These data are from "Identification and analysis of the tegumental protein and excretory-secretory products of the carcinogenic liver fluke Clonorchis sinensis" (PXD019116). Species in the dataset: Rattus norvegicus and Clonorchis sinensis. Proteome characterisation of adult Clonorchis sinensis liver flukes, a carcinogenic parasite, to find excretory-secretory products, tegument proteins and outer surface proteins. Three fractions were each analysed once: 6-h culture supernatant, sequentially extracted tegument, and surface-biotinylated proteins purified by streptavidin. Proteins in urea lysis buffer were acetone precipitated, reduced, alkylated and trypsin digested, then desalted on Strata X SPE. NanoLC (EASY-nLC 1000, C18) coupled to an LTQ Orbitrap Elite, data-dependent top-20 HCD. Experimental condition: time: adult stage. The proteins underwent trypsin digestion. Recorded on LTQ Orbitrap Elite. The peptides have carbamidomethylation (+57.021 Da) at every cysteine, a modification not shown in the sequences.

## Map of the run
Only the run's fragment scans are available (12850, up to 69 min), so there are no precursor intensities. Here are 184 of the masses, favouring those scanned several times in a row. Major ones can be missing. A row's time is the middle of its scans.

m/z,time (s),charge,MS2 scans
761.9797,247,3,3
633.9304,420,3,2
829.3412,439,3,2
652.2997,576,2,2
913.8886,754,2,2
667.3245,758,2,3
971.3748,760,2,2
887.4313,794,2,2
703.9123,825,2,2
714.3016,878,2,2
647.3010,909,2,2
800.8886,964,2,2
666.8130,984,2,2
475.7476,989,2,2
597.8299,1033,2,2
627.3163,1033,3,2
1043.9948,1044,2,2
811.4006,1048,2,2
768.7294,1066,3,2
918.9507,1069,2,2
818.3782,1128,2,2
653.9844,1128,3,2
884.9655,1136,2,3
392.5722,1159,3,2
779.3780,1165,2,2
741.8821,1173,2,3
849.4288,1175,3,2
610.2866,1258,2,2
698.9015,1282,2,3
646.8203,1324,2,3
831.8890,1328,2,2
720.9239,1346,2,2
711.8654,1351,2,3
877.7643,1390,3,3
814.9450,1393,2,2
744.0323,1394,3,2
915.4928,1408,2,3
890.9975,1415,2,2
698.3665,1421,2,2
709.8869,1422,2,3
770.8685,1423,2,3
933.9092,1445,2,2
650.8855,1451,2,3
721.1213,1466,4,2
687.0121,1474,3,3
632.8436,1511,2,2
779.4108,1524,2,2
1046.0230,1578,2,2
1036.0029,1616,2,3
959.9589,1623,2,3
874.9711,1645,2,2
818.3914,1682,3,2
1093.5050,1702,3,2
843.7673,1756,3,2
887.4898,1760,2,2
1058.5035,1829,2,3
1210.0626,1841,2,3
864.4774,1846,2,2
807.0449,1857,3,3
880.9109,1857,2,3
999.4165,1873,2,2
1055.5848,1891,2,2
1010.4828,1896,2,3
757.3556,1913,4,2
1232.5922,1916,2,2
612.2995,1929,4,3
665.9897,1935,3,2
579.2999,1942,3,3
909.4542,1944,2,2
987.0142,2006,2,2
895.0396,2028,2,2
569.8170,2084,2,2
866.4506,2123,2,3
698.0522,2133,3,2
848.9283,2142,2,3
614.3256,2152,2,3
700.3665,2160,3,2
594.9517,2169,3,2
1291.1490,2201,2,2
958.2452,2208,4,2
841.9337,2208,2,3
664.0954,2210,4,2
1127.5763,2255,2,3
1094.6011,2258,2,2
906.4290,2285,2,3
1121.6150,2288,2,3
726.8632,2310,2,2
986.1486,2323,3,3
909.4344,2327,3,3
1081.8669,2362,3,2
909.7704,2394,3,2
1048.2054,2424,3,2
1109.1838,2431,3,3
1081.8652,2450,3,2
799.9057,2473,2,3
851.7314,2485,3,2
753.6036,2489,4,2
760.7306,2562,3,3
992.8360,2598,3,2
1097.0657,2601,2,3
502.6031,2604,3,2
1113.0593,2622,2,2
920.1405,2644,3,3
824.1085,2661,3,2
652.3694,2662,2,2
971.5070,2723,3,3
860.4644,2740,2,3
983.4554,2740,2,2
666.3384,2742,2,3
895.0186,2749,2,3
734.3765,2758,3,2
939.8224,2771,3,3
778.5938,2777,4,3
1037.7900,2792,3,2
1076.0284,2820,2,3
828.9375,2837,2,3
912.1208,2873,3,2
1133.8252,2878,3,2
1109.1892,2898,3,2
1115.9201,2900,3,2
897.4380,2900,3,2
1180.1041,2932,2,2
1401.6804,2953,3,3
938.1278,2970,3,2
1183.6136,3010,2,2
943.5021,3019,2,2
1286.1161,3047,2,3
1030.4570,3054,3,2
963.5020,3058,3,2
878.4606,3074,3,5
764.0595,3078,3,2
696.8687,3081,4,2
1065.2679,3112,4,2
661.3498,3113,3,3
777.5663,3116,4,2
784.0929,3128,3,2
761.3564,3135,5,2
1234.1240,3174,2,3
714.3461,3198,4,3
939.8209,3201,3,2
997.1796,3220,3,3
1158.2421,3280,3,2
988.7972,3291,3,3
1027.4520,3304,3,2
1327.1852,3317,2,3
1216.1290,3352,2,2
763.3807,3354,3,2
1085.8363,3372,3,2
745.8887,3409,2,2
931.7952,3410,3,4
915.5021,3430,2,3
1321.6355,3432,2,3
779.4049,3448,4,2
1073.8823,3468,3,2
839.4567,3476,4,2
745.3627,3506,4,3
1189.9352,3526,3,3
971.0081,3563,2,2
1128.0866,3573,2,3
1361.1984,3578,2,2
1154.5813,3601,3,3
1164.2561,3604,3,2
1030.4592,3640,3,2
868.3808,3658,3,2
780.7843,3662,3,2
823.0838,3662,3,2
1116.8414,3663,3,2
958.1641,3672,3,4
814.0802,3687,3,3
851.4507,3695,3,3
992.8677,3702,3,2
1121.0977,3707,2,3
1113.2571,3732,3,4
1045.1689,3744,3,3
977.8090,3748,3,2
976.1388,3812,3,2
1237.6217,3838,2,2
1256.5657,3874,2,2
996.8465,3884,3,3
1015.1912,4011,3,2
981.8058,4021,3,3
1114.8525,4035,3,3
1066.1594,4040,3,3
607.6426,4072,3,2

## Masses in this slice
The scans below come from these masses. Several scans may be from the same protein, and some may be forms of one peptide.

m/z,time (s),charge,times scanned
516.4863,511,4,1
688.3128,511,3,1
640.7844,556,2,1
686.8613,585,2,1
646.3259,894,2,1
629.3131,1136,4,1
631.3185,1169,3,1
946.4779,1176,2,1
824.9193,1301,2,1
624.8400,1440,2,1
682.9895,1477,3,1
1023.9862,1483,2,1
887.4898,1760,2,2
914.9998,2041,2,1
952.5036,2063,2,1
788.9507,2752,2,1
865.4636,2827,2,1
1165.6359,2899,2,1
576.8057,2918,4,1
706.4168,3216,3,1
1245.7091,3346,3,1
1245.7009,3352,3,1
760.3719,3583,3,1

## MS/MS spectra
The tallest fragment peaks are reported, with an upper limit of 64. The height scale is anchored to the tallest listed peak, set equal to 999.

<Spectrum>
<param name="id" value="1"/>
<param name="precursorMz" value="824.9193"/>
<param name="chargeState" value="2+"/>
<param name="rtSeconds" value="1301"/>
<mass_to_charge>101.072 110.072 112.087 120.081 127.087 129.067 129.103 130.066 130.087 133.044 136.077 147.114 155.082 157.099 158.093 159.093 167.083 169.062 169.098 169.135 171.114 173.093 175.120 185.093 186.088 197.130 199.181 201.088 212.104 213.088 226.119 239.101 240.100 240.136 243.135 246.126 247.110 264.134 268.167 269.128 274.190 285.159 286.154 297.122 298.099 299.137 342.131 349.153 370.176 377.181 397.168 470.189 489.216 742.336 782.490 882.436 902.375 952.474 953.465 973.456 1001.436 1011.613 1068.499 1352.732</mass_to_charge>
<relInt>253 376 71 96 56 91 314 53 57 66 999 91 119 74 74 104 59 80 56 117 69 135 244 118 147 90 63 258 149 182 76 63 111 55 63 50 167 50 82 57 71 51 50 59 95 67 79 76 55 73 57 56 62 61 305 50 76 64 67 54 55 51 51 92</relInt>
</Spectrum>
Peak annotations: 175.120 is y1 +R; 952.474 is y9; 197.130 is b2 +VP; 158.093 is y1-NH3; 169.135 is a2; 299.137 is int. PSN; 112.087 is immonium R-NH3; 133.044 is immonium C(cam); 136.077 is immonium Y
Proposed sequence: VPSNAIDAGCGVYIGR (60%); other (40%)
From: Uncharacterized protein (CLF_107275, G7YGH4), if the peptide is right

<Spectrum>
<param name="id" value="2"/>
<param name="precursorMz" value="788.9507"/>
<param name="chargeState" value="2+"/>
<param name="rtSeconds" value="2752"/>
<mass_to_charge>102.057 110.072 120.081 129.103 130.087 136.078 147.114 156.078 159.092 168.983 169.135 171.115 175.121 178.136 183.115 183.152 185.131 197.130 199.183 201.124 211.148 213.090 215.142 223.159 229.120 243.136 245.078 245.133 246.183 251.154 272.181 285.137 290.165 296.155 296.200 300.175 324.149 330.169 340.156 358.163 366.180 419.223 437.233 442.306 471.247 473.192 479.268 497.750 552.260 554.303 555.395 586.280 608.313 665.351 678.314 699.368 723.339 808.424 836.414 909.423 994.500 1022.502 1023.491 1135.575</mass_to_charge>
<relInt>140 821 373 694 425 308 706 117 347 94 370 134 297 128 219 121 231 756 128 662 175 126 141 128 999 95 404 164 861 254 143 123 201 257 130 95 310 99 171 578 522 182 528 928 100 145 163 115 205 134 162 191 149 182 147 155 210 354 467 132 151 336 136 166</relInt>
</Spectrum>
Peak annotations: 147.114 is y1 +K; 246.183 is y2 +V; 442.306 is y4 +PV; 555.395 is y5 +I; 229.120 is b2 +LD; 358.163 is b3 +E; 471.247 is b4 +L; 586.280 is b5 +D; 699.368 is b6 +L; 836.414 is b7 +H; 1022.502 is b8 +W; 1135.575 is b9 +I; 129.103 is y1-H2O; 130.087 is y1-NH3; 340.156 is b3-H2O; 201.124 is a2; 330.169 is a3; 808.424 is a7; 994.500 is a8; 169.135 is int. PV-CO; 183.152 is int. IP-CO; 197.130 is int. PV; 211.148 is int. IP; 215.142 is int. EL-CO; 223.159 is int. LH-CO; 243.136 is int. EL; 245.078 is int. DE; 251.154 is int. LH; 296.155 is int. HW-CO; 296.200 is int. PVV; 300.175 is int. WI; 324.149 is int. HW; 366.180 is int. DLH; 437.233 is int. LHW; 473.192 is int. DELD; 479.268 is int. LDLH; 552.260 is int. DLHW; 102.057 is immonium E; 110.072 is immonium H; 159.092 is immonium W
Proposed sequence: LDELDLHWIPVVK (99%)
From: Phosphoglycerate mutase (CSKR_109119, A0A8T1ML72)

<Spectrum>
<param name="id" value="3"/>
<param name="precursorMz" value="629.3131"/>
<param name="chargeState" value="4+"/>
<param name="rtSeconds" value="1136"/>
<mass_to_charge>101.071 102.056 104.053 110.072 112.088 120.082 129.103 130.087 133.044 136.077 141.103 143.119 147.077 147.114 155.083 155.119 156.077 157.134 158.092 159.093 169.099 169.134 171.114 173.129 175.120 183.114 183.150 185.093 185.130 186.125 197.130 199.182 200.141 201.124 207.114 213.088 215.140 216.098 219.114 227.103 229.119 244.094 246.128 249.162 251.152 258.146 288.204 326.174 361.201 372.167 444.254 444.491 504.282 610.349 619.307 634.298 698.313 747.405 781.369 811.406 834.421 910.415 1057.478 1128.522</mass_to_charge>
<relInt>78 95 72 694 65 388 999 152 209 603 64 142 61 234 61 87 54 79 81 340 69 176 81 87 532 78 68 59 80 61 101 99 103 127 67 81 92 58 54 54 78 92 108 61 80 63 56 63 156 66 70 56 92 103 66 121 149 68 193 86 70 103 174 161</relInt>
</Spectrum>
Peak annotations: 175.120 is y1 +R; 504.282 is y4 +TVE; 619.307 is y5 +D; 747.405 is y6 +K; 372.167 is b3 +YAH; 158.092 is y1-NH3; 207.114 is a2; 102.056 is immonium E; 110.072 is immonium H; 112.088 is immonium R-NH3; 133.044 is immonium C(cam); 136.077 is immonium Y
Proposed sequence: YAHLHTACIPVTECLKDTVER as its M+1 isotope (75%); other (25%)
From: Phosphoglycerate mutase (CSKR_109119, A0A8T1ML72), if the peptide is right

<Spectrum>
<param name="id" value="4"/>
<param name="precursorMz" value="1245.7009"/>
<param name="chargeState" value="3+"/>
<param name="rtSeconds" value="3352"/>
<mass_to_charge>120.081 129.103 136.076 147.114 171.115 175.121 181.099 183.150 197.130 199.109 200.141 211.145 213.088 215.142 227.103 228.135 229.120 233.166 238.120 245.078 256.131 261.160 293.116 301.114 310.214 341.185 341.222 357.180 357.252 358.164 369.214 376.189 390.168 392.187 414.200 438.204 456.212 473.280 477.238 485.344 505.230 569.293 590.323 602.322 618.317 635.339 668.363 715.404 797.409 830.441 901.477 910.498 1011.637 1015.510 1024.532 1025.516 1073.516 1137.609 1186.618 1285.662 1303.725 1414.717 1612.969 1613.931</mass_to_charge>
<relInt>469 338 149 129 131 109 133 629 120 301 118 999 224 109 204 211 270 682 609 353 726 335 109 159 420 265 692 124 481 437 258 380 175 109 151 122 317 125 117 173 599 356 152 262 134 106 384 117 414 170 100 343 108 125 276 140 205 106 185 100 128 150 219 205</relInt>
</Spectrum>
Peak annotations: 147.114 is y1 +K; 357.252 is y3 +PI; 485.344 is y4 +K; 1011.637 is y9; 1303.725 is y11 +YE; 1612.969 is y14 +PLV; 261.160 is b2 +FL; 376.189 is b3 +D; 505.230 is b4 +E; 618.317 is b5 +I; 1073.516 is b9; 1186.618 is b10 +I; 1285.662 is b11 +V; 1414.717 is b12 +E; 129.103 is y1-H2O; 233.166 is a2; 477.238 is a4; 590.323 is a5; 238.120 is int. PTG-H2O; 256.131 is int. PTG; 301.114 is int. DAN; 310.214 is int. PLV; 341.185 is int. PDK; 341.222 is int. LNI; 357.180 is int. ELN; 358.164 is int. LDE; 369.214 is int. IPTG; 392.187 is int. VYE; 414.200 is int. LDAN; 456.212 is int. PDKD; 473.280 is int. PLVY; 569.293 is int. PDKDI; 602.322 is int. PLVYE; 668.363 is int. PDKDIV; 715.404 is int. PLVYEL; 120.081 is immonium F; 136.076 is immonium Y
Proposed sequence: FLDEIPDKDIVELNIPTGIPLVYELDANLKPIK (90%)
From: Phosphoglycerate mutase (CSKR_109119, A0A8T1ML72)

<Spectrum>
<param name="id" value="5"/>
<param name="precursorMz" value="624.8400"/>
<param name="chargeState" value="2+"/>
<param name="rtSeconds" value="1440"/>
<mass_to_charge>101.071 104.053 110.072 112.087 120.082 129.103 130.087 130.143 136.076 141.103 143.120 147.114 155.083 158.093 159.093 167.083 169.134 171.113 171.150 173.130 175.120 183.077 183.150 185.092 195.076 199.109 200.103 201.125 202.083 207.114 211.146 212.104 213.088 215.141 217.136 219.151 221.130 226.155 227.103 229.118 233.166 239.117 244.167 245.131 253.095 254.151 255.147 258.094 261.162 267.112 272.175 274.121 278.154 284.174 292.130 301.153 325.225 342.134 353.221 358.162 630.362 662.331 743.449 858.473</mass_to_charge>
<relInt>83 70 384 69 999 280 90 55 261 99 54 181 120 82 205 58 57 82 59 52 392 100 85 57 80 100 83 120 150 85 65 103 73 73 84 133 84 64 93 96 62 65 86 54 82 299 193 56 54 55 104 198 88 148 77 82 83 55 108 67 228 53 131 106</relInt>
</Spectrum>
Peak annotations: 175.120 is y1 +R; 630.362 is y6; 743.449 is y7 +I; 858.473 is y8 +D; 292.130 is b3 +GSF; 158.093 is y1-NH3; 274.121 is b3-H2O; 112.087 is immonium R-NH3; 120.082 is immonium F
Proposed sequence: GSFVDIPTSGLR (85%); other (15%)
From: Acetyltransferase component of pyruvate dehydrogenase complex (CSKR_101267, A0A8T1LWS5)

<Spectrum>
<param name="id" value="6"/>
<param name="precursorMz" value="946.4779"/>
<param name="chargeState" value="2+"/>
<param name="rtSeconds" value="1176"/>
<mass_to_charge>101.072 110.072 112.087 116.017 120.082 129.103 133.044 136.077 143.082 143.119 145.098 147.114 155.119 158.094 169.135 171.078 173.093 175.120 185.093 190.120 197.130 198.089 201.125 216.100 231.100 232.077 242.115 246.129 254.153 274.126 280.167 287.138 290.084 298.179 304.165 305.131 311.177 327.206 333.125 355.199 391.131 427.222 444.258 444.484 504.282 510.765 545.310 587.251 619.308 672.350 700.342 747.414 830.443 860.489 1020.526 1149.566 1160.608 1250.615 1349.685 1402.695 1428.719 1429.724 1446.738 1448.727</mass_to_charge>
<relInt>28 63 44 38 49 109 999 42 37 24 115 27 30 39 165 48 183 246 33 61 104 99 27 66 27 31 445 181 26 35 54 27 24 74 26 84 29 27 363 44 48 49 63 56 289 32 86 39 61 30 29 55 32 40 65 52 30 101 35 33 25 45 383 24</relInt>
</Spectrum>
Peak annotations: 175.120 is y1 +R; 304.165 is y2 +E; 504.282 is y4 +TV; 619.308 is y5 +D; 860.489 is y7 +LK; 1020.526 is y8 +C; 510.765 is y8++; 1149.566 is y9 +E; 1250.615 is y10 +T; 1349.685 is y11 +V; 1446.738 is y12 +P; 173.093 is b2 +TA; 333.125 is b3 +C; 158.094 is y1-NH3; 287.138 is y2-NH3; 1428.719 is y12-H2O; 145.098 is a2; 305.131 is a3; 280.167 is int. PVT-H2O; 298.179 is int. PVT; 391.131 is int. TEC; 427.222 is int. PVTE; 587.251 is int. PVTEC; 700.342 is int. PVTECL; 112.087 is immonium R-NH3; 133.044 is immonium C(cam)
Proposed sequence: TACIPVTECLKDTVER (99%)
From: Phosphoglycerate mutase (CSKR_109119, A0A8T1ML72)

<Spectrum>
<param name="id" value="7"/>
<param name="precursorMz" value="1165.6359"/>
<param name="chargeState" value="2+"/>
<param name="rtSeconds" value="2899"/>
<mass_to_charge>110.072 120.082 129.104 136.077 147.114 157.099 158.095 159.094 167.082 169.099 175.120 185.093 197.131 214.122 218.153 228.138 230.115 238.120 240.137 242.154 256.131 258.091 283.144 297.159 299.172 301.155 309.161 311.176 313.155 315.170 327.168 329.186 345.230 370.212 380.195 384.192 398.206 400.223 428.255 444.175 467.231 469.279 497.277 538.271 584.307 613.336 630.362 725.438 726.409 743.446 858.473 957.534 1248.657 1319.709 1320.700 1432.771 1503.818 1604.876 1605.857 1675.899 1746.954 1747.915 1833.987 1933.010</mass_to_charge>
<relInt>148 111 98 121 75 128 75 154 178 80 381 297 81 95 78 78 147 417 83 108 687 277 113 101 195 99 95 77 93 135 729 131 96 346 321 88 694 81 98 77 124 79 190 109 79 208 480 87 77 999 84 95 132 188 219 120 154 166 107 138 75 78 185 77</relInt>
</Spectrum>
Compared with scan 5, the neutral mass is about 1081.59 Da heavier. The peaks in common include scan 5's y1, y6, y7 and y8.
Peak annotations: 175.120 is y1 +R; 345.230 is y3 +GL; 630.362 is y6 +PTS; 743.446 is y7 +I; 858.473 is y8 +D; 957.534 is y9 +V; 1248.657 is y12 +GSF; 1319.709 is y13 +A; 1432.771 is y14 +I; 1503.818 is y15 +A; 1604.876 is y16 +T; 1675.899 is y17 +A; 1746.954 is y18 +A; 1833.987 is y19 +S; 185.093 is b2 +PS; 256.131 is b3 +A; 327.168 is b4 +A; 398.206 is b5 +A; 497.277 is b6 +V; 584.307 is b7 +S; 158.095 is y1-NH3; 613.336 is y6-NH3; 725.438 is y7-H2O; 726.409 is y7-NH3; 167.082 is b2-H2O; 238.120 is b3-H2O; 309.161 is b4-H2O; 380.195 is b5-H2O; 157.099 is a2; 228.138 is a3; 299.172 is a4; 370.212 is a5; 469.279 is a6; 214.122 is int. AAA; 230.115 is int. SAA; 315.170 is int. AATA; 329.186 is int. AAVS; 120.082 is immonium F
Proposed sequence: PSAAAVSAATAIAGSFVDIPTSGLR (99%)
From: Acetyltransferase component of pyruvate dehydrogenase complex (CSKR_101267, A0A8T1LWS5)

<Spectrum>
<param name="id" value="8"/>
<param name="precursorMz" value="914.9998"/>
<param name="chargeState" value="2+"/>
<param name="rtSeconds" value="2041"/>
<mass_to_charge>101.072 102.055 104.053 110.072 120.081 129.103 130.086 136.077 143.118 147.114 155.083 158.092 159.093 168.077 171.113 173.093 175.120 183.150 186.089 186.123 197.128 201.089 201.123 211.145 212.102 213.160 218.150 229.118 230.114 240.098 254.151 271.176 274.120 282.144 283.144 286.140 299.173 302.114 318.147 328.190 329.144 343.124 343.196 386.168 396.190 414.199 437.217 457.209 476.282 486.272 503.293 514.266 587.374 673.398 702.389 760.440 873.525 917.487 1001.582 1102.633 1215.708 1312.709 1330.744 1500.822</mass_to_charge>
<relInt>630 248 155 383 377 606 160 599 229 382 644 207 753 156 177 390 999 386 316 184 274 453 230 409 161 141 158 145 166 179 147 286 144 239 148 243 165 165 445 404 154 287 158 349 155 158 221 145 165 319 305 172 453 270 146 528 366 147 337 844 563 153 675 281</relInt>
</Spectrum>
Peak annotations: 175.120 is y1 +R; 503.293 is y5; 673.398 is y7 +GL; 760.440 is y8 +S; 873.525 is y9 +L; 1001.582 is y10 +Q; 1102.633 is y11 +T; 1215.708 is y12 +I; 1330.744 is y13 +D; 1500.822 is y15 +GI; 201.089 is b2 +AE; 329.144 is b3 +Q; 386.168 is b4 +G; 158.092 is y1-NH3; 271.176 is y2-NH3; 486.272 is y5-NH3; 1312.709 is y13-H2O; 173.093 is a2; 286.140 is int. GID; 299.173 is int. QGI; 414.199 is int. QGID; 101.072 is immonium Q; 102.055 is immonium E
Proposed sequence: AEQGIDITQLSGLGTGIR (99%)
From: Acetyltransferase component of pyruvate dehydrogenase complex (CSKR_101267, A0A8T1LWS5)

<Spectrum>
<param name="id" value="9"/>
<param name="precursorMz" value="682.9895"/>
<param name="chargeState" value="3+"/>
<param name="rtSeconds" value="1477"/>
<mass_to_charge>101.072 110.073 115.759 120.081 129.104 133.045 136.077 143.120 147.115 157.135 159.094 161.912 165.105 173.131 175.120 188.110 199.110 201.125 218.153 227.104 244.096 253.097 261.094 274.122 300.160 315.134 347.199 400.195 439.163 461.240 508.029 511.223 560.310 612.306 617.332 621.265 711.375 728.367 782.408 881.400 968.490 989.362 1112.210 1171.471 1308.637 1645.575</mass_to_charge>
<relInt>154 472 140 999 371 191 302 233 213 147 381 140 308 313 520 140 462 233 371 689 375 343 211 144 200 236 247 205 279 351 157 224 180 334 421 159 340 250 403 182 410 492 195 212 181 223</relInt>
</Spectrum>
Peak annotations: 147.115 is y1 +K; 218.153 is y2 +A; 347.199 is y3 +E; 461.240 is y4 +N; 560.310 is y5 +V; 617.332 is y6 +G; 989.362 is b8; 129.104 is y1-H2O; 201.125 is y2-NH3; 300.160 is y6-H2O++; 728.367 is y7-NH3; 1171.471 is b10-H2O; 315.134 is int. NEA; 439.163 is int. HDAD; 101.072 is immonium Q; 110.073 is immonium H; 120.081 is immonium F; 133.045 is immonium C(cam); 159.094 is immonium W
Proposed sequence: FCGWHDADLSLQGVNEAK (90%)
From: Phosphoglycerate mutase (CSKR_109119, A0A8T1ML72)

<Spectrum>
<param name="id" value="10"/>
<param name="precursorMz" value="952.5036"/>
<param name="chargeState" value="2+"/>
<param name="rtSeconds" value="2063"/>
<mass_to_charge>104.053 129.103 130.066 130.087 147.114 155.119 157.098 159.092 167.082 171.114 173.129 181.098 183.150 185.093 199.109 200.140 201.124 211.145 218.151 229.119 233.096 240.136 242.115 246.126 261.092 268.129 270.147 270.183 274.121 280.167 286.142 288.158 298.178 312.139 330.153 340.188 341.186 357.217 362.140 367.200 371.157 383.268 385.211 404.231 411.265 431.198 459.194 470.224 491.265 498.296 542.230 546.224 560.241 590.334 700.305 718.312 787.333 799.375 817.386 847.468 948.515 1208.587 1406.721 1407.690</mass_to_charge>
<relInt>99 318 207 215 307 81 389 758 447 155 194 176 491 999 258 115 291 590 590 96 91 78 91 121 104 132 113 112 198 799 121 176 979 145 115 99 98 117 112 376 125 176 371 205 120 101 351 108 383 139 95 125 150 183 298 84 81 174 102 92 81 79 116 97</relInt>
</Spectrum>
Peak annotations: 147.114 is y1 +K; 218.151 is y2 +A; 404.231 is y3 +W; 491.265 is y4 +S; 590.334 is y5 +V; 847.468 is y8 +GTV; 948.515 is y9 +T; 1406.721 is y13; 211.145 is b2 +LP; 298.178 is b3 +S; 411.265 is b4 +L; 498.296 is b5 +S; 129.103 is y1-H2O; 130.087 is y1-NH3; 200.140 is y2-H2O; 201.124 is y2-NH3; 280.167 is b3-H2O; 183.150 is a2; 270.183 is a3; 383.268 is a4; 157.098 is int. PS-CO; 167.082 is int. PS-H2O; 171.114 is int. PT-CO; 181.098 is int. PT-H2O; 185.093 is int. PS; 199.109 is int. PT; 233.096 is int. TM; 246.126 is int. SW-CO; 261.092 is int. ME; 268.129 is int. SPT-H2O; 270.147 is int. SLS-H2O; 274.121 is int. SW; 286.142 is int. SPT; 288.158 is int. SLS; 312.139 is int. PTM-H2O; 330.153 is int. PTM; 357.217 is int. GTVV; 362.140 is int. TME; 385.211 is int. PSLS; 459.194 is int. PTME; 560.241 is int. PTMET; 104.053 is immonium M; 159.092 is immonium W
Proposed sequence: LPSLSPTMETGTVVSWAK (99%)
From: Acetyltransferase component of pyruvate dehydrogenase complex (CSKR_101267, A0A8T1LWS5)

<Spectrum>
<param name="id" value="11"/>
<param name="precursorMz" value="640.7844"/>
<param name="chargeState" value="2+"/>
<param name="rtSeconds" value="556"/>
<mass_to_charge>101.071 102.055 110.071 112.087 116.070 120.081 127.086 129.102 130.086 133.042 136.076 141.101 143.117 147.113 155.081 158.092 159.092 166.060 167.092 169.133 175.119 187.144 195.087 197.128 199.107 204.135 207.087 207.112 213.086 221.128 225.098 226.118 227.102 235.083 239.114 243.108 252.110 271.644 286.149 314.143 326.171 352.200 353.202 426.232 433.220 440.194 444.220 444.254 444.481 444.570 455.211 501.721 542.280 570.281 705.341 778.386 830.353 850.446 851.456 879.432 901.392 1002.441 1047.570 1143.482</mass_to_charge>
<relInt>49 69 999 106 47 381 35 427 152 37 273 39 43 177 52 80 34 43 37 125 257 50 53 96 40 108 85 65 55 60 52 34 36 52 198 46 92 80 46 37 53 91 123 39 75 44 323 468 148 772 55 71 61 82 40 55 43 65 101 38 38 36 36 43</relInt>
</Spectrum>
Peak annotations: 175.119 is y1 +R; 830.353 is y7; 901.392 is y8 +A; 1143.482 is y10 +NQ; 252.110 is b2 +HN; 158.092 is y1-NH3; 235.083 is b2-NH3; 314.143 is int. NQA; 101.071 is immonium Q; 110.071 is immonium H; 112.087 is immonium R-NH3; 120.081 is immonium F; 133.042 is immonium C(cam); 136.076 is immonium Y
Proposed sequence: HNQAYCAFGGR (50%); other (50%)
From: Uncharacterized protein (CLF_107275, G7YGH4), if the peptide is right

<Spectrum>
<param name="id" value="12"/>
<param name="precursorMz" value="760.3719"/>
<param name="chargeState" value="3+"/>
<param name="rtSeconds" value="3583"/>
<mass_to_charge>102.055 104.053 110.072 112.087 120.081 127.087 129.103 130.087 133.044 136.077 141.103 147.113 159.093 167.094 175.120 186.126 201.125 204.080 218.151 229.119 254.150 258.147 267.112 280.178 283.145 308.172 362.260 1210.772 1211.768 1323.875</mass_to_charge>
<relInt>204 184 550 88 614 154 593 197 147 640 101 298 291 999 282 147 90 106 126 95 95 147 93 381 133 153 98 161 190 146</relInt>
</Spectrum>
Peak annotations: nothing assigned
Proposed sequence: unknown

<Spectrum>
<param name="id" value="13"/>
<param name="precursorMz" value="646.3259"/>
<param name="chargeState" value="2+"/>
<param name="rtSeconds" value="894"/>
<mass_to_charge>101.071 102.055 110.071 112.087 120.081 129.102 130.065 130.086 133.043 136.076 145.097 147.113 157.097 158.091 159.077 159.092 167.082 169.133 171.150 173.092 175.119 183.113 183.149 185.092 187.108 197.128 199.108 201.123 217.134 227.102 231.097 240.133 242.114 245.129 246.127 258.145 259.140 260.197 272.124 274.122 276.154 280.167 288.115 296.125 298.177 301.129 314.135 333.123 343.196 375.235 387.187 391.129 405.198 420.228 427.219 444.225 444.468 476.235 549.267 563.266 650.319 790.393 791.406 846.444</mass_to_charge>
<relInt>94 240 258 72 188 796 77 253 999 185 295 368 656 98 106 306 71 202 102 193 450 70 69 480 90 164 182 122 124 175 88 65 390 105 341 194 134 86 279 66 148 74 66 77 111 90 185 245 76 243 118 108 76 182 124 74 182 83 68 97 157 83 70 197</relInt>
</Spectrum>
Relative to scan 6, the neutral mass is about 600.30 Da lighter. Shared peaks include that scan's b2 and b3. Moved by the same mass: that scan's y8 to 420.228 (y3 here), y9 to 549.267 (y4 here), y10 to 650.319 (y5 here), y12 to 846.444 (y7 here).
Peak annotations: 147.113 is y1 +K; 260.197 is y2 +L; 420.228 is y3 +C; 549.267 is y4 +E; 650.319 is y5 +T; 846.444 is y7 +PV; 173.092 is b2 +TA; 333.123 is b3 +C; 129.102 is y1-H2O; 130.086 is y1-NH3; 145.097 is a2; 102.055 is immonium E; 133.043 is immonium C(cam)
Proposed sequence: TACIPVTECLK (99%)
From: Phosphoglycerate mutase (CSKR_109119, A0A8T1ML72)

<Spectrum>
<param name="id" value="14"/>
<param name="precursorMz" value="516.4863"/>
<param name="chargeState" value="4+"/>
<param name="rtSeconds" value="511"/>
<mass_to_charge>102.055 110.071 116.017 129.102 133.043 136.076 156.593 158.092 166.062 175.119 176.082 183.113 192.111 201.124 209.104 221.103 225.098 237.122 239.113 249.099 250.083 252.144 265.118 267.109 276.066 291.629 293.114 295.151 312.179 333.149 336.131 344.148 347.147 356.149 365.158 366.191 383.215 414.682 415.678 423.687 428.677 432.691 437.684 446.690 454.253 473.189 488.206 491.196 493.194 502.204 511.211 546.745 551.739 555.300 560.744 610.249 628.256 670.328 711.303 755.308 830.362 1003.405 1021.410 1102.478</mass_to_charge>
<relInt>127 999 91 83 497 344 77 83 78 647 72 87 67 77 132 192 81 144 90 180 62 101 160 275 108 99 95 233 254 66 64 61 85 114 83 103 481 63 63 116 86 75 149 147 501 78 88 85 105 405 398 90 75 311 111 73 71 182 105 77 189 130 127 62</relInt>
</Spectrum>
Peak annotations: 175.119 is y1 +R; 312.179 is y2 +H; 156.593 is y2++; 383.215 is y3 +A; 192.111 is y3++; 454.253 is y4 +A; 555.300 is y5 +T; 670.328 is y6 +D; 830.362 is y7 +C; 415.678 is y7++; 267.109 is b2 +EH; 491.196 is b4 +SH; 628.256 is b5 +H; 365.158 is b6++ +T; 446.690 is b7++ +Y; 1021.410 is b8 +E; 511.211 is b8++; 560.744 is b9++ +V; 158.092 is y1-NH3; 295.151 is y2-NH3; 366.191 is y3-NH3; 249.099 is b2-H2O; 336.131 is b3-H2O; 473.189 is b4-H2O; 610.249 is b5-H2O; 711.303 is b6-H2O; 356.149 is b6-H2O++; 437.684 is b7-H2O++; 1003.405 is b8-H2O; 502.204 is b8-H2O++; 1102.478 is b9-H2O; 551.739 is b9-H2O++; 102.055 is a1; 239.113 is a2; 209.104 is int. AH; 225.098 is int. HS; 237.122 is int. TY-CO; 265.118 is int. TY; 276.066 is int. CD; 293.114 is int. YE; 110.071 is immonium H; 133.043 is immonium C(cam); 136.076 is immonium Y
Proposed sequence: EHSHHTYEVLCDTAAHR (99%)
From: Uncharacterized protein (CLF_107275, G7YGH4)

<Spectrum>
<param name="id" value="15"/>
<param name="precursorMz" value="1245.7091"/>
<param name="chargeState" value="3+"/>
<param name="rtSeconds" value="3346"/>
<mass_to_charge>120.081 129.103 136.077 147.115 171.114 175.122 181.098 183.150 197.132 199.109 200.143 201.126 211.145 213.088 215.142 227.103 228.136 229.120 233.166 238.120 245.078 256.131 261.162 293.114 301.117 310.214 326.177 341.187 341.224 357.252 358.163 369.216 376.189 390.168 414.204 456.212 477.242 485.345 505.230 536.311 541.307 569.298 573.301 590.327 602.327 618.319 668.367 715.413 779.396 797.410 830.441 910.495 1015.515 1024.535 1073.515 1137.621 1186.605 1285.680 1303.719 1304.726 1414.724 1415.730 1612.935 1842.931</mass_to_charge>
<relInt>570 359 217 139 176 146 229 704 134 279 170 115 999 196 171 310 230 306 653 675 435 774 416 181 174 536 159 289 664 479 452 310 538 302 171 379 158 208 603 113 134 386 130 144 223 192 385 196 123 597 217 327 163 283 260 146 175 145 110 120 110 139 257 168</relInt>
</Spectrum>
Same precursor as scan 4 and at about the same time. Shared peaks include scan 4's b10, b11, b12, y1, y3, y4, y11 and y14.
Peak annotations: 147.115 is y1 +K; 357.252 is y3 +PI; 485.345 is y4 +K; 1303.719 is y11; 1612.935 is y14 +PLV; 261.162 is b2 +FL; 376.189 is b3 +D; 505.230 is b4 +E; 618.319 is b5 +I; 1073.515 is b9; 1186.605 is b10 +I; 1285.680 is b11 +V; 1414.724 is b12 +E; 129.103 is y1-H2O; 233.166 is a2; 238.120 is int. PTG-H2O; 256.131 is int. PTG; 301.117 is int. DAN; 310.214 is int. PLV; 341.187 is int. PDK; 358.163 is int. LDE; 369.216 is int. IPTG; 414.204 is int. LDAN; 456.212 is int. PDKD; 569.298 is int. PDKDI; 668.367 is int. PDKDIV; 120.081 is immonium F; 136.077 is immonium Y; 1304.726 is y11 isotope; 1415.730 is b12 isotope
Proposed sequence: FLDEIPDKDIVELNIPTGIPLVYELDANLKPIK (90%)
From: Phosphoglycerate mutase (CSKR_109119, A0A8T1ML72)

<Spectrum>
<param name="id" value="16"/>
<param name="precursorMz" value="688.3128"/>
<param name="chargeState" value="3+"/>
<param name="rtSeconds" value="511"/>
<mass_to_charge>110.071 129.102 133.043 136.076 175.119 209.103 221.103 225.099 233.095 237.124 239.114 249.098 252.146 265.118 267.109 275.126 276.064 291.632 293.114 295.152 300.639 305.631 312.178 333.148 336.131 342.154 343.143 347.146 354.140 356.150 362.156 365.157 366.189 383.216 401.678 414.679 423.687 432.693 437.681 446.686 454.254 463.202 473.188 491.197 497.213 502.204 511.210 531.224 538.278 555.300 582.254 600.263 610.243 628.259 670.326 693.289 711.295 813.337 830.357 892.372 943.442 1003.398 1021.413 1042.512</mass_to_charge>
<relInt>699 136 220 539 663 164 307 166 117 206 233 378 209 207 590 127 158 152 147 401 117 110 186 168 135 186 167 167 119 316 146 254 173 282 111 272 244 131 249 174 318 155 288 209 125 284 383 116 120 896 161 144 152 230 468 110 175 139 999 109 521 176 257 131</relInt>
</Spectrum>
The same neutral mass as scan 14, at another charge and at about the same time. The peaks in common include that scan's b8++, y1, y2, y3, y4, y5, y6 and y7.
Peak annotations: 175.119 is y1 +R; 312.178 is y2 +H; 383.216 is y3 +A; 454.254 is y4 +A; 555.300 is y5 +T; 670.326 is y6 +D; 830.357 is y7 +C; 943.442 is y8 +L; 1042.512 is y9 +V; 267.109 is b2 +EH; 354.140 is b3 +S; 491.197 is b4 +H; 628.259 is b5 +H; 365.157 is b6++ +T; 892.372 is b7 +Y; 446.686 is b7++; 1021.413 is b8 +E; 511.210 is b8++; 295.152 is y2-NH3; 366.189 is y3-NH3; 538.278 is y5-NH3; 813.337 is y7-NH3; 249.098 is b2-H2O; 336.131 is b3-H2O; 473.188 is b4-H2O; 610.243 is b5-H2O; 305.631 is b5-H2O++; 711.295 is b6-H2O; 356.150 is b6-H2O++; 437.681 is b7-H2O++; 1003.398 is b8-H2O; 502.204 is b8-H2O++; 239.114 is a2; 463.202 is a4; 600.263 is a5; 209.103 is int. AH; 225.099 is int. HS; 237.124 is int. TY-CO; 265.118 is int. TY; 275.126 is int. HH; 276.064 is int. CD; 293.114 is int. YE; 362.156 is int. HSH; 110.071 is immonium H; 133.043 is immonium C(cam); 136.076 is immonium Y
Proposed sequence: EHSHHTYEVLCDTAAHR (99%)
From: Uncharacterized protein (CLF_107275, G7YGH4)

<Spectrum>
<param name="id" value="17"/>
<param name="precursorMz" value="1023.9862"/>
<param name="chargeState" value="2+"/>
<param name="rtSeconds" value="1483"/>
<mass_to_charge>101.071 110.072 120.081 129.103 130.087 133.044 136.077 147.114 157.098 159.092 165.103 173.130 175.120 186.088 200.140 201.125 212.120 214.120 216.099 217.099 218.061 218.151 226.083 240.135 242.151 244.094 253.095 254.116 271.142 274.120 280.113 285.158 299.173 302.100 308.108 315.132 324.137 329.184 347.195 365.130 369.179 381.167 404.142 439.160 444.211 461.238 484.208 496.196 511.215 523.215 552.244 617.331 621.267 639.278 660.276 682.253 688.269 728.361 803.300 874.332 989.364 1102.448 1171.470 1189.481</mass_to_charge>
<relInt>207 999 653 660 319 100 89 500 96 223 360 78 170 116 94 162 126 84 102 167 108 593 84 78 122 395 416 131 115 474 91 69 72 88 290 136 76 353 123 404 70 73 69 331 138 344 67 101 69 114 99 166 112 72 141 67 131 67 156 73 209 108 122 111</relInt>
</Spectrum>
Same neutral mass as scan 9, at another charge and at about the same time. Shared peaks include scan 9's b8, y1, y2, y3, y4 and y6.
Peak annotations: 147.114 is y1 +K; 218.151 is y2 +A; 347.195 is y3 +E; 461.238 is y4 +N; 617.331 is y6 +GV; 308.108 is b2 +FC; 365.130 is b3 +G; 688.269 is b5 +WH; 803.300 is b6 +D; 874.332 is b7 +A; 989.364 is b8 +D; 1102.448 is b9 +L; 1189.481 is b10 +S; 129.103 is y1-H2O; 130.087 is y1-NH3; 200.140 is y2-H2O; 201.125 is y2-NH3; 329.184 is y3-H2O; 444.211 is y4-NH3; 728.361 is y7-NH3; 1171.470 is b10-H2O; 280.113 is a2; 660.276 is a5; 157.098 is int. GV; 186.088 is int. QG; 214.120 is int. VN; 216.099 is int. NE-CO; 218.061 is int. CG; 226.083 is int. NE-H2O; 242.151 is int. LQ; 244.094 is int. NE; 253.095 is int. HD; 271.142 is int. GVN; 285.158 is int. QGV; 299.173 is int. LQG; 302.100 is int. DAD; 315.132 is int. NEA; 381.167 is int. GWH; 404.142 is int. CGW; 439.160 is int. HDAD; 496.196 is int. GWHD; 101.071 is immonium Q; 110.072 is immonium H; 120.081 is immonium F; 133.044 is immonium C(cam); 159.092 is immonium W
Proposed sequence: FCGWHDADLSLQGVNEAK (99%)
From: Phosphoglycerate mutase (CSKR_109119, A0A8T1ML72)

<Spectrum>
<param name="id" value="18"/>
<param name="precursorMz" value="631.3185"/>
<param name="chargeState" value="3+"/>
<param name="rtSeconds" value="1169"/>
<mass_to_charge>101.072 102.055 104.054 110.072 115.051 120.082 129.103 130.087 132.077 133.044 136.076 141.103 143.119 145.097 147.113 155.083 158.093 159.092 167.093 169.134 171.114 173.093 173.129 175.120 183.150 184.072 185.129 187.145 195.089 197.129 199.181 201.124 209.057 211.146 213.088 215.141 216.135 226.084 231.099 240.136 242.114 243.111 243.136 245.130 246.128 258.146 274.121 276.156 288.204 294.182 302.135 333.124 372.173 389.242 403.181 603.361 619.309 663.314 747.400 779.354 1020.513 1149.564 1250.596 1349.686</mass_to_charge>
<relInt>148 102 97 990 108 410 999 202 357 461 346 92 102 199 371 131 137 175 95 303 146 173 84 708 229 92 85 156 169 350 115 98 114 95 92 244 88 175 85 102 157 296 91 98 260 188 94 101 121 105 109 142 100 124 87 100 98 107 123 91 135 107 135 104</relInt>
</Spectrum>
The same neutral mass as scan 6, at another charge and at about the same time. Recurring here: that scan's b2, b3, y1, y5, y8, y9 and y11.
Peak annotations: 175.120 is y1 +R; 619.309 is y5; 747.400 is y6 +K; 1020.513 is y8 +CL; 1149.564 is y9 +E; 1349.686 is y11 +VT; 173.093 is b2 +TA; 333.124 is b3 +C; 158.093 is y1-NH3; 155.083 is b2-H2O; 145.097 is a2; 102.055 is immonium E; 133.044 is immonium C(cam)
Proposed sequence: TACIPVTECLKDTVER (99%)
From: Phosphoglycerate mutase (CSKR_109119, A0A8T1ML72)

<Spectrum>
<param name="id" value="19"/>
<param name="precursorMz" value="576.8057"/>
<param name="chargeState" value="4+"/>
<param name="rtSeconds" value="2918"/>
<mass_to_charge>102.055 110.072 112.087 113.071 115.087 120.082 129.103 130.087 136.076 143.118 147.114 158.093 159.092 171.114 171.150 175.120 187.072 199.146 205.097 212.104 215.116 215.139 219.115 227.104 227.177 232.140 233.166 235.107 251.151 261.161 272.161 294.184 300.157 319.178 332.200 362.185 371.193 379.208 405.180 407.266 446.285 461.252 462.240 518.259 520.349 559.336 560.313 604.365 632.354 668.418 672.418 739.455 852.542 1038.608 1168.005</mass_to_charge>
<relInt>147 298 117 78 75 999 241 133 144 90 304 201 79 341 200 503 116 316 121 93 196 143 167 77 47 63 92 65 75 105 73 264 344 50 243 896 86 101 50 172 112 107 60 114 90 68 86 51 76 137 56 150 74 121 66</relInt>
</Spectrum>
Peak annotations: nothing assigned
Proposed sequence: none found

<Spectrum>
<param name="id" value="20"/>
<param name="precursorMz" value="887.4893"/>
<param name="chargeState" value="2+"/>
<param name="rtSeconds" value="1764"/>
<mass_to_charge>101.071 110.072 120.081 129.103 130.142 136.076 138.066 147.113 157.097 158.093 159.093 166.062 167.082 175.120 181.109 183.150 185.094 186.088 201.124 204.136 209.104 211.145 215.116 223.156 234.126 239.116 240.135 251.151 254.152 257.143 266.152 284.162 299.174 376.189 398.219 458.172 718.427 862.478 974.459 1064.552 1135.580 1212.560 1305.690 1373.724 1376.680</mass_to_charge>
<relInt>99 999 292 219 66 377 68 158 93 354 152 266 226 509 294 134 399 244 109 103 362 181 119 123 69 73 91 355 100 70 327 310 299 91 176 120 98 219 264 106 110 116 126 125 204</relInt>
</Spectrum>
Peak annotations: 175.120 is y1 +R; 718.427 is y6; 862.478 is y8 +GS; 1064.552 is y10 +SD; 1135.580 is y11 +A; 1305.690 is y13 +GL; 186.088 is b2 +NA; 299.174 is b3 +I; 158.093 is a2; 136.076 is immonium Y
Proposed sequence: NAIVAGLASDGSPLYVAR (90%)
From: Uncharacterized protein (CLF_107275, G7YGH4)

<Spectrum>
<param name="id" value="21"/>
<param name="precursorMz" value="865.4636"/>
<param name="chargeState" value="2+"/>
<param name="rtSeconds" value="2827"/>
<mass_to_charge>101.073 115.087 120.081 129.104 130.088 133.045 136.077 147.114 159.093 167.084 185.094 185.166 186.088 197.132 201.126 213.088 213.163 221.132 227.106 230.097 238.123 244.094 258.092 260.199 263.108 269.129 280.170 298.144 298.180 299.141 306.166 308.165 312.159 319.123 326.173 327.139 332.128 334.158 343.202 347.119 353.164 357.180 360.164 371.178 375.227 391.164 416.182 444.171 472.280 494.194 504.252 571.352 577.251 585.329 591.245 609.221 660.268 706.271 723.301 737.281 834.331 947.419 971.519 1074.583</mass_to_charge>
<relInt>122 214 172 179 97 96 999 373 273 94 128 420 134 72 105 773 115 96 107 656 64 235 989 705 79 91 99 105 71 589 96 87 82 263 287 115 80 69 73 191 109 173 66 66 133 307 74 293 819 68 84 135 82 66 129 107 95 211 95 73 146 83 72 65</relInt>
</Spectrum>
Peak annotations: 147.114 is y1 +K; 260.199 is y2 +I; 375.227 is y3 +D; 472.280 is y4 +P; 571.352 is y5 +V; 1074.583 is y9; 213.163 is b2 +VL; 129.104 is y1-H2O; 130.088 is y1-NH3; 185.166 is a2; 312.159 is int. VPD; 326.173 is int. PDI; 357.180 is int. DQI; 371.178 is int. LPC; 391.164 is int. FDQ; 444.171 is int. PCW; 504.252 is int. FDQI; 591.245 is int. PCWF; 609.221 is int. CWFD; 706.271 is int. PCWFD; 834.331 is int. PCWFDQ; 101.073 is immonium Q; 120.081 is immonium F; 133.045 is immonium C(cam); 159.093 is immonium W
Proposed sequence: VLPCWFDQIVPDIK (99%)
From: Phosphoglycerate mutase (CSKR_109119, A0A8T1ML72)

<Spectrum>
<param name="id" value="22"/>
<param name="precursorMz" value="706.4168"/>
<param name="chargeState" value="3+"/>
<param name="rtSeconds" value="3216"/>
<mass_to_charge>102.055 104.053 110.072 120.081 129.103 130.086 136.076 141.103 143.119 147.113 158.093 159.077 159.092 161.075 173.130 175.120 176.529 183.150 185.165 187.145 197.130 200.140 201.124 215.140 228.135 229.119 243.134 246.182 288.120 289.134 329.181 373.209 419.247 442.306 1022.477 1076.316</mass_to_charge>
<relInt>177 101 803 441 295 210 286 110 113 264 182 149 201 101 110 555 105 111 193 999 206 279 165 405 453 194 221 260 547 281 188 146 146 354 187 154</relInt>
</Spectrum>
Relative to scan 2, the neutral mass is about 540.34 Da heavier. The peaks in common include that scan's y1, y2 and y4.
Peak annotations: 147.113 is y1 +K; 246.182 is y2 +V; 173.130 is y3++ +V; 442.306 is y4 +P; 215.140 is b2 +TL; 329.181 is b3 +N; 129.103 is y1-H2O; 130.086 is y1-NH3; 197.130 is b2-H2O; 187.145 is a2; 200.140 is int. LN-CO; 201.124 is int. LD-CO; 228.135 is int. LN; 229.119 is int. LD; 243.134 is int. EL; 102.055 is immonium E; 110.072 is immonium H; 159.092 is immonium W
Proposed sequence: TLNLVLDELDLHWIPVVK (90%)
From: Phosphoglycerate mutase (CSKR_109119, A0A8T1ML72)

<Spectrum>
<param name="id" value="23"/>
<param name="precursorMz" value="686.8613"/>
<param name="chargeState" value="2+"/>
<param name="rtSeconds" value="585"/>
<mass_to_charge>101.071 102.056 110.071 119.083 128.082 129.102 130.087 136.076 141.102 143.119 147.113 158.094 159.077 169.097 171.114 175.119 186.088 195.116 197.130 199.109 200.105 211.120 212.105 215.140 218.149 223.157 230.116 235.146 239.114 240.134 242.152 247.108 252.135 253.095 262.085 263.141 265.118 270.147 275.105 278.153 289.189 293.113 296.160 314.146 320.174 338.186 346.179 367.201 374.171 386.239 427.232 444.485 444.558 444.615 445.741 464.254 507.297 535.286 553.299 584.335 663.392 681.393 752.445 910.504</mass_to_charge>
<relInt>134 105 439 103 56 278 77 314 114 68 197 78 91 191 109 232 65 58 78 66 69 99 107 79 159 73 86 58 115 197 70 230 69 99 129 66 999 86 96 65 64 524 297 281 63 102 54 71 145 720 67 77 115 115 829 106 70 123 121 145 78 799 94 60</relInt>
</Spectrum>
Peak annotations: 147.113 is y1 +K; 218.149 is y2 +A; 289.189 is y3 +A; 386.239 is y4 +P; 584.335 is y6 +PT; 681.393 is y7 +P; 910.504 is y10 +SAA; 293.113 is b2 +EY; 129.102 is y1-H2O; 130.087 is y1-NH3; 663.392 is y7-H2O; 275.105 is b2-H2O; 374.171 is b3-H2O; 102.056 is a1; 265.118 is a2; 141.102 is int. AP-CO; 143.119 is int. VA-CO; 159.077 is int. AS; 169.097 is int. AP; 171.114 is int. VA; 199.109 is int. PT; 212.105 is int. ASA-H2O; 230.116 is int. ASA; 235.146 is int. YV-CO; 240.134 is int. AAP; 252.135 is int. TPA-H2O; 263.141 is int. YV; 270.147 is int. TPA; 296.160 is int. PPT; 464.254 is int. PPTPA; 535.286 is int. PPTPAA; 136.076 is immonium Y
Proposed sequence: EYVASAAPPTPAAK (99%)
From: Acetyltransferase component of pyruvate dehydrogenase complex (CSKR_101267, A0A8T1LWS5)

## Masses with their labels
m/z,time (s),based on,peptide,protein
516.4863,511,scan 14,EHSHHTYEVLCDTAAHR,Uncharacterized protein (G7YGH4)
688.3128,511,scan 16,EHSHHTYEVLCDTAAHR,Uncharacterized protein (G7YGH4)
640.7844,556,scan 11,HNQAYCAFGGR (only a guess),"Uncharacterized protein (G7YGH4), if the peptide is right"
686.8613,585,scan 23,EYVASAAPPTPAAK,Acetyltransferase component of pyruvate dehydrogenase complex (A0A8T1LWS5)
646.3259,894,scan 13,TACIPVTECLK,Phosphoglycerate mutase (A0A8T1ML72)
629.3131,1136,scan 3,YAHLHTACIPVTECLKDTVER as its M+1 isotope (uncertain),"Phosphoglycerate mutase (A0A8T1ML72), if the peptide is right"
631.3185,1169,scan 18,TACIPVTECLKDTVER,Phosphoglycerate mutase (A0A8T1ML72)
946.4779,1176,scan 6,TACIPVTECLKDTVER,Phosphoglycerate mutase (A0A8T1ML72)
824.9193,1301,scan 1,VPSNAIDAGCGVYIGR (uncertain),"Uncharacterized protein (G7YGH4), if the peptide is right"
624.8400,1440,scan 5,GSFVDIPTSGLR,Acetyltransferase component of pyruvate dehydrogenase complex (A0A8T1LWS5)
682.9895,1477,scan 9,FCGWHDADLSLQGVNEAK,Phosphoglycerate mutase (A0A8T1ML72)
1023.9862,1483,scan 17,FCGWHDADLSLQGVNEAK,Phosphoglycerate mutase (A0A8T1ML72)
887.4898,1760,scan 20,NAIVAGLASDGSPLYVAR,Uncharacterized protein (G7YGH4)
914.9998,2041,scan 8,AEQGIDITQLSGLGTGIR,Acetyltransferase component of pyruvate dehydrogenase complex (A0A8T1LWS5)
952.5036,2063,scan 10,LPSLSPTMETGTVVSWAK,Acetyltransferase component of pyruvate dehydrogenase complex (A0A8T1LWS5)
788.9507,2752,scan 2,LDELDLHWIPVVK,Phosphoglycerate mutase (A0A8T1ML72)
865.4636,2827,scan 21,VLPCWFDQIVPDIK,Phosphoglycerate mutase (A0A8T1ML72)
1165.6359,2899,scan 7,PSAAAVSAATAIAGSFVDIPTSGLR,Acetyltransferase component of pyruvate dehydrogenase complex (A0A8T1LWS5)
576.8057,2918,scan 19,unassigned,-
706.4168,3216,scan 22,TLNLVLDELDLHWIPVVK,Phosphoglycerate mutase (A0A8T1ML72)
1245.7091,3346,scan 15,FLDEIPDKDIVELNIPTGIPLVYELDANLKPIK,Phosphoglycerate mutase (A0A8T1ML72)
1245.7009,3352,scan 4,FLDEIPDKDIVELNIPTGIPLVYELDANLKPIK,Phosphoglycerate mutase (A0A8T1ML72)
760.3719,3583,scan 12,unassigned,-

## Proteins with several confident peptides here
- Scans 2, 4, 6, 9, 13, 15, 17, 18, 21 and 22: 7 peptides of Phosphoglycerate mutase (CSKR_109119, A0A8T1ML72). These scans cover residues 28-45, 72-89, 151-180 and 200-232 of its 256 residues. Scan 3 may belong here too.
- Scans 5, 7, 8, 10 and 23: 5 peptides of Acetyltransferase component of pyruvate dehydrogenase complex (CSKR_101267, A0A8T1LWS5). These scans cover residues 90-107, 172-185, 231-248 and 261-285 of its 511 residues.
- Scans 14, 16 and 20: 2 peptides of Uncharacterized protein (CLF_107275, G7YGH4). These scans cover residues 64-80 and 98-115 of its 156 residues. Scans 1 and 11 may belong here too.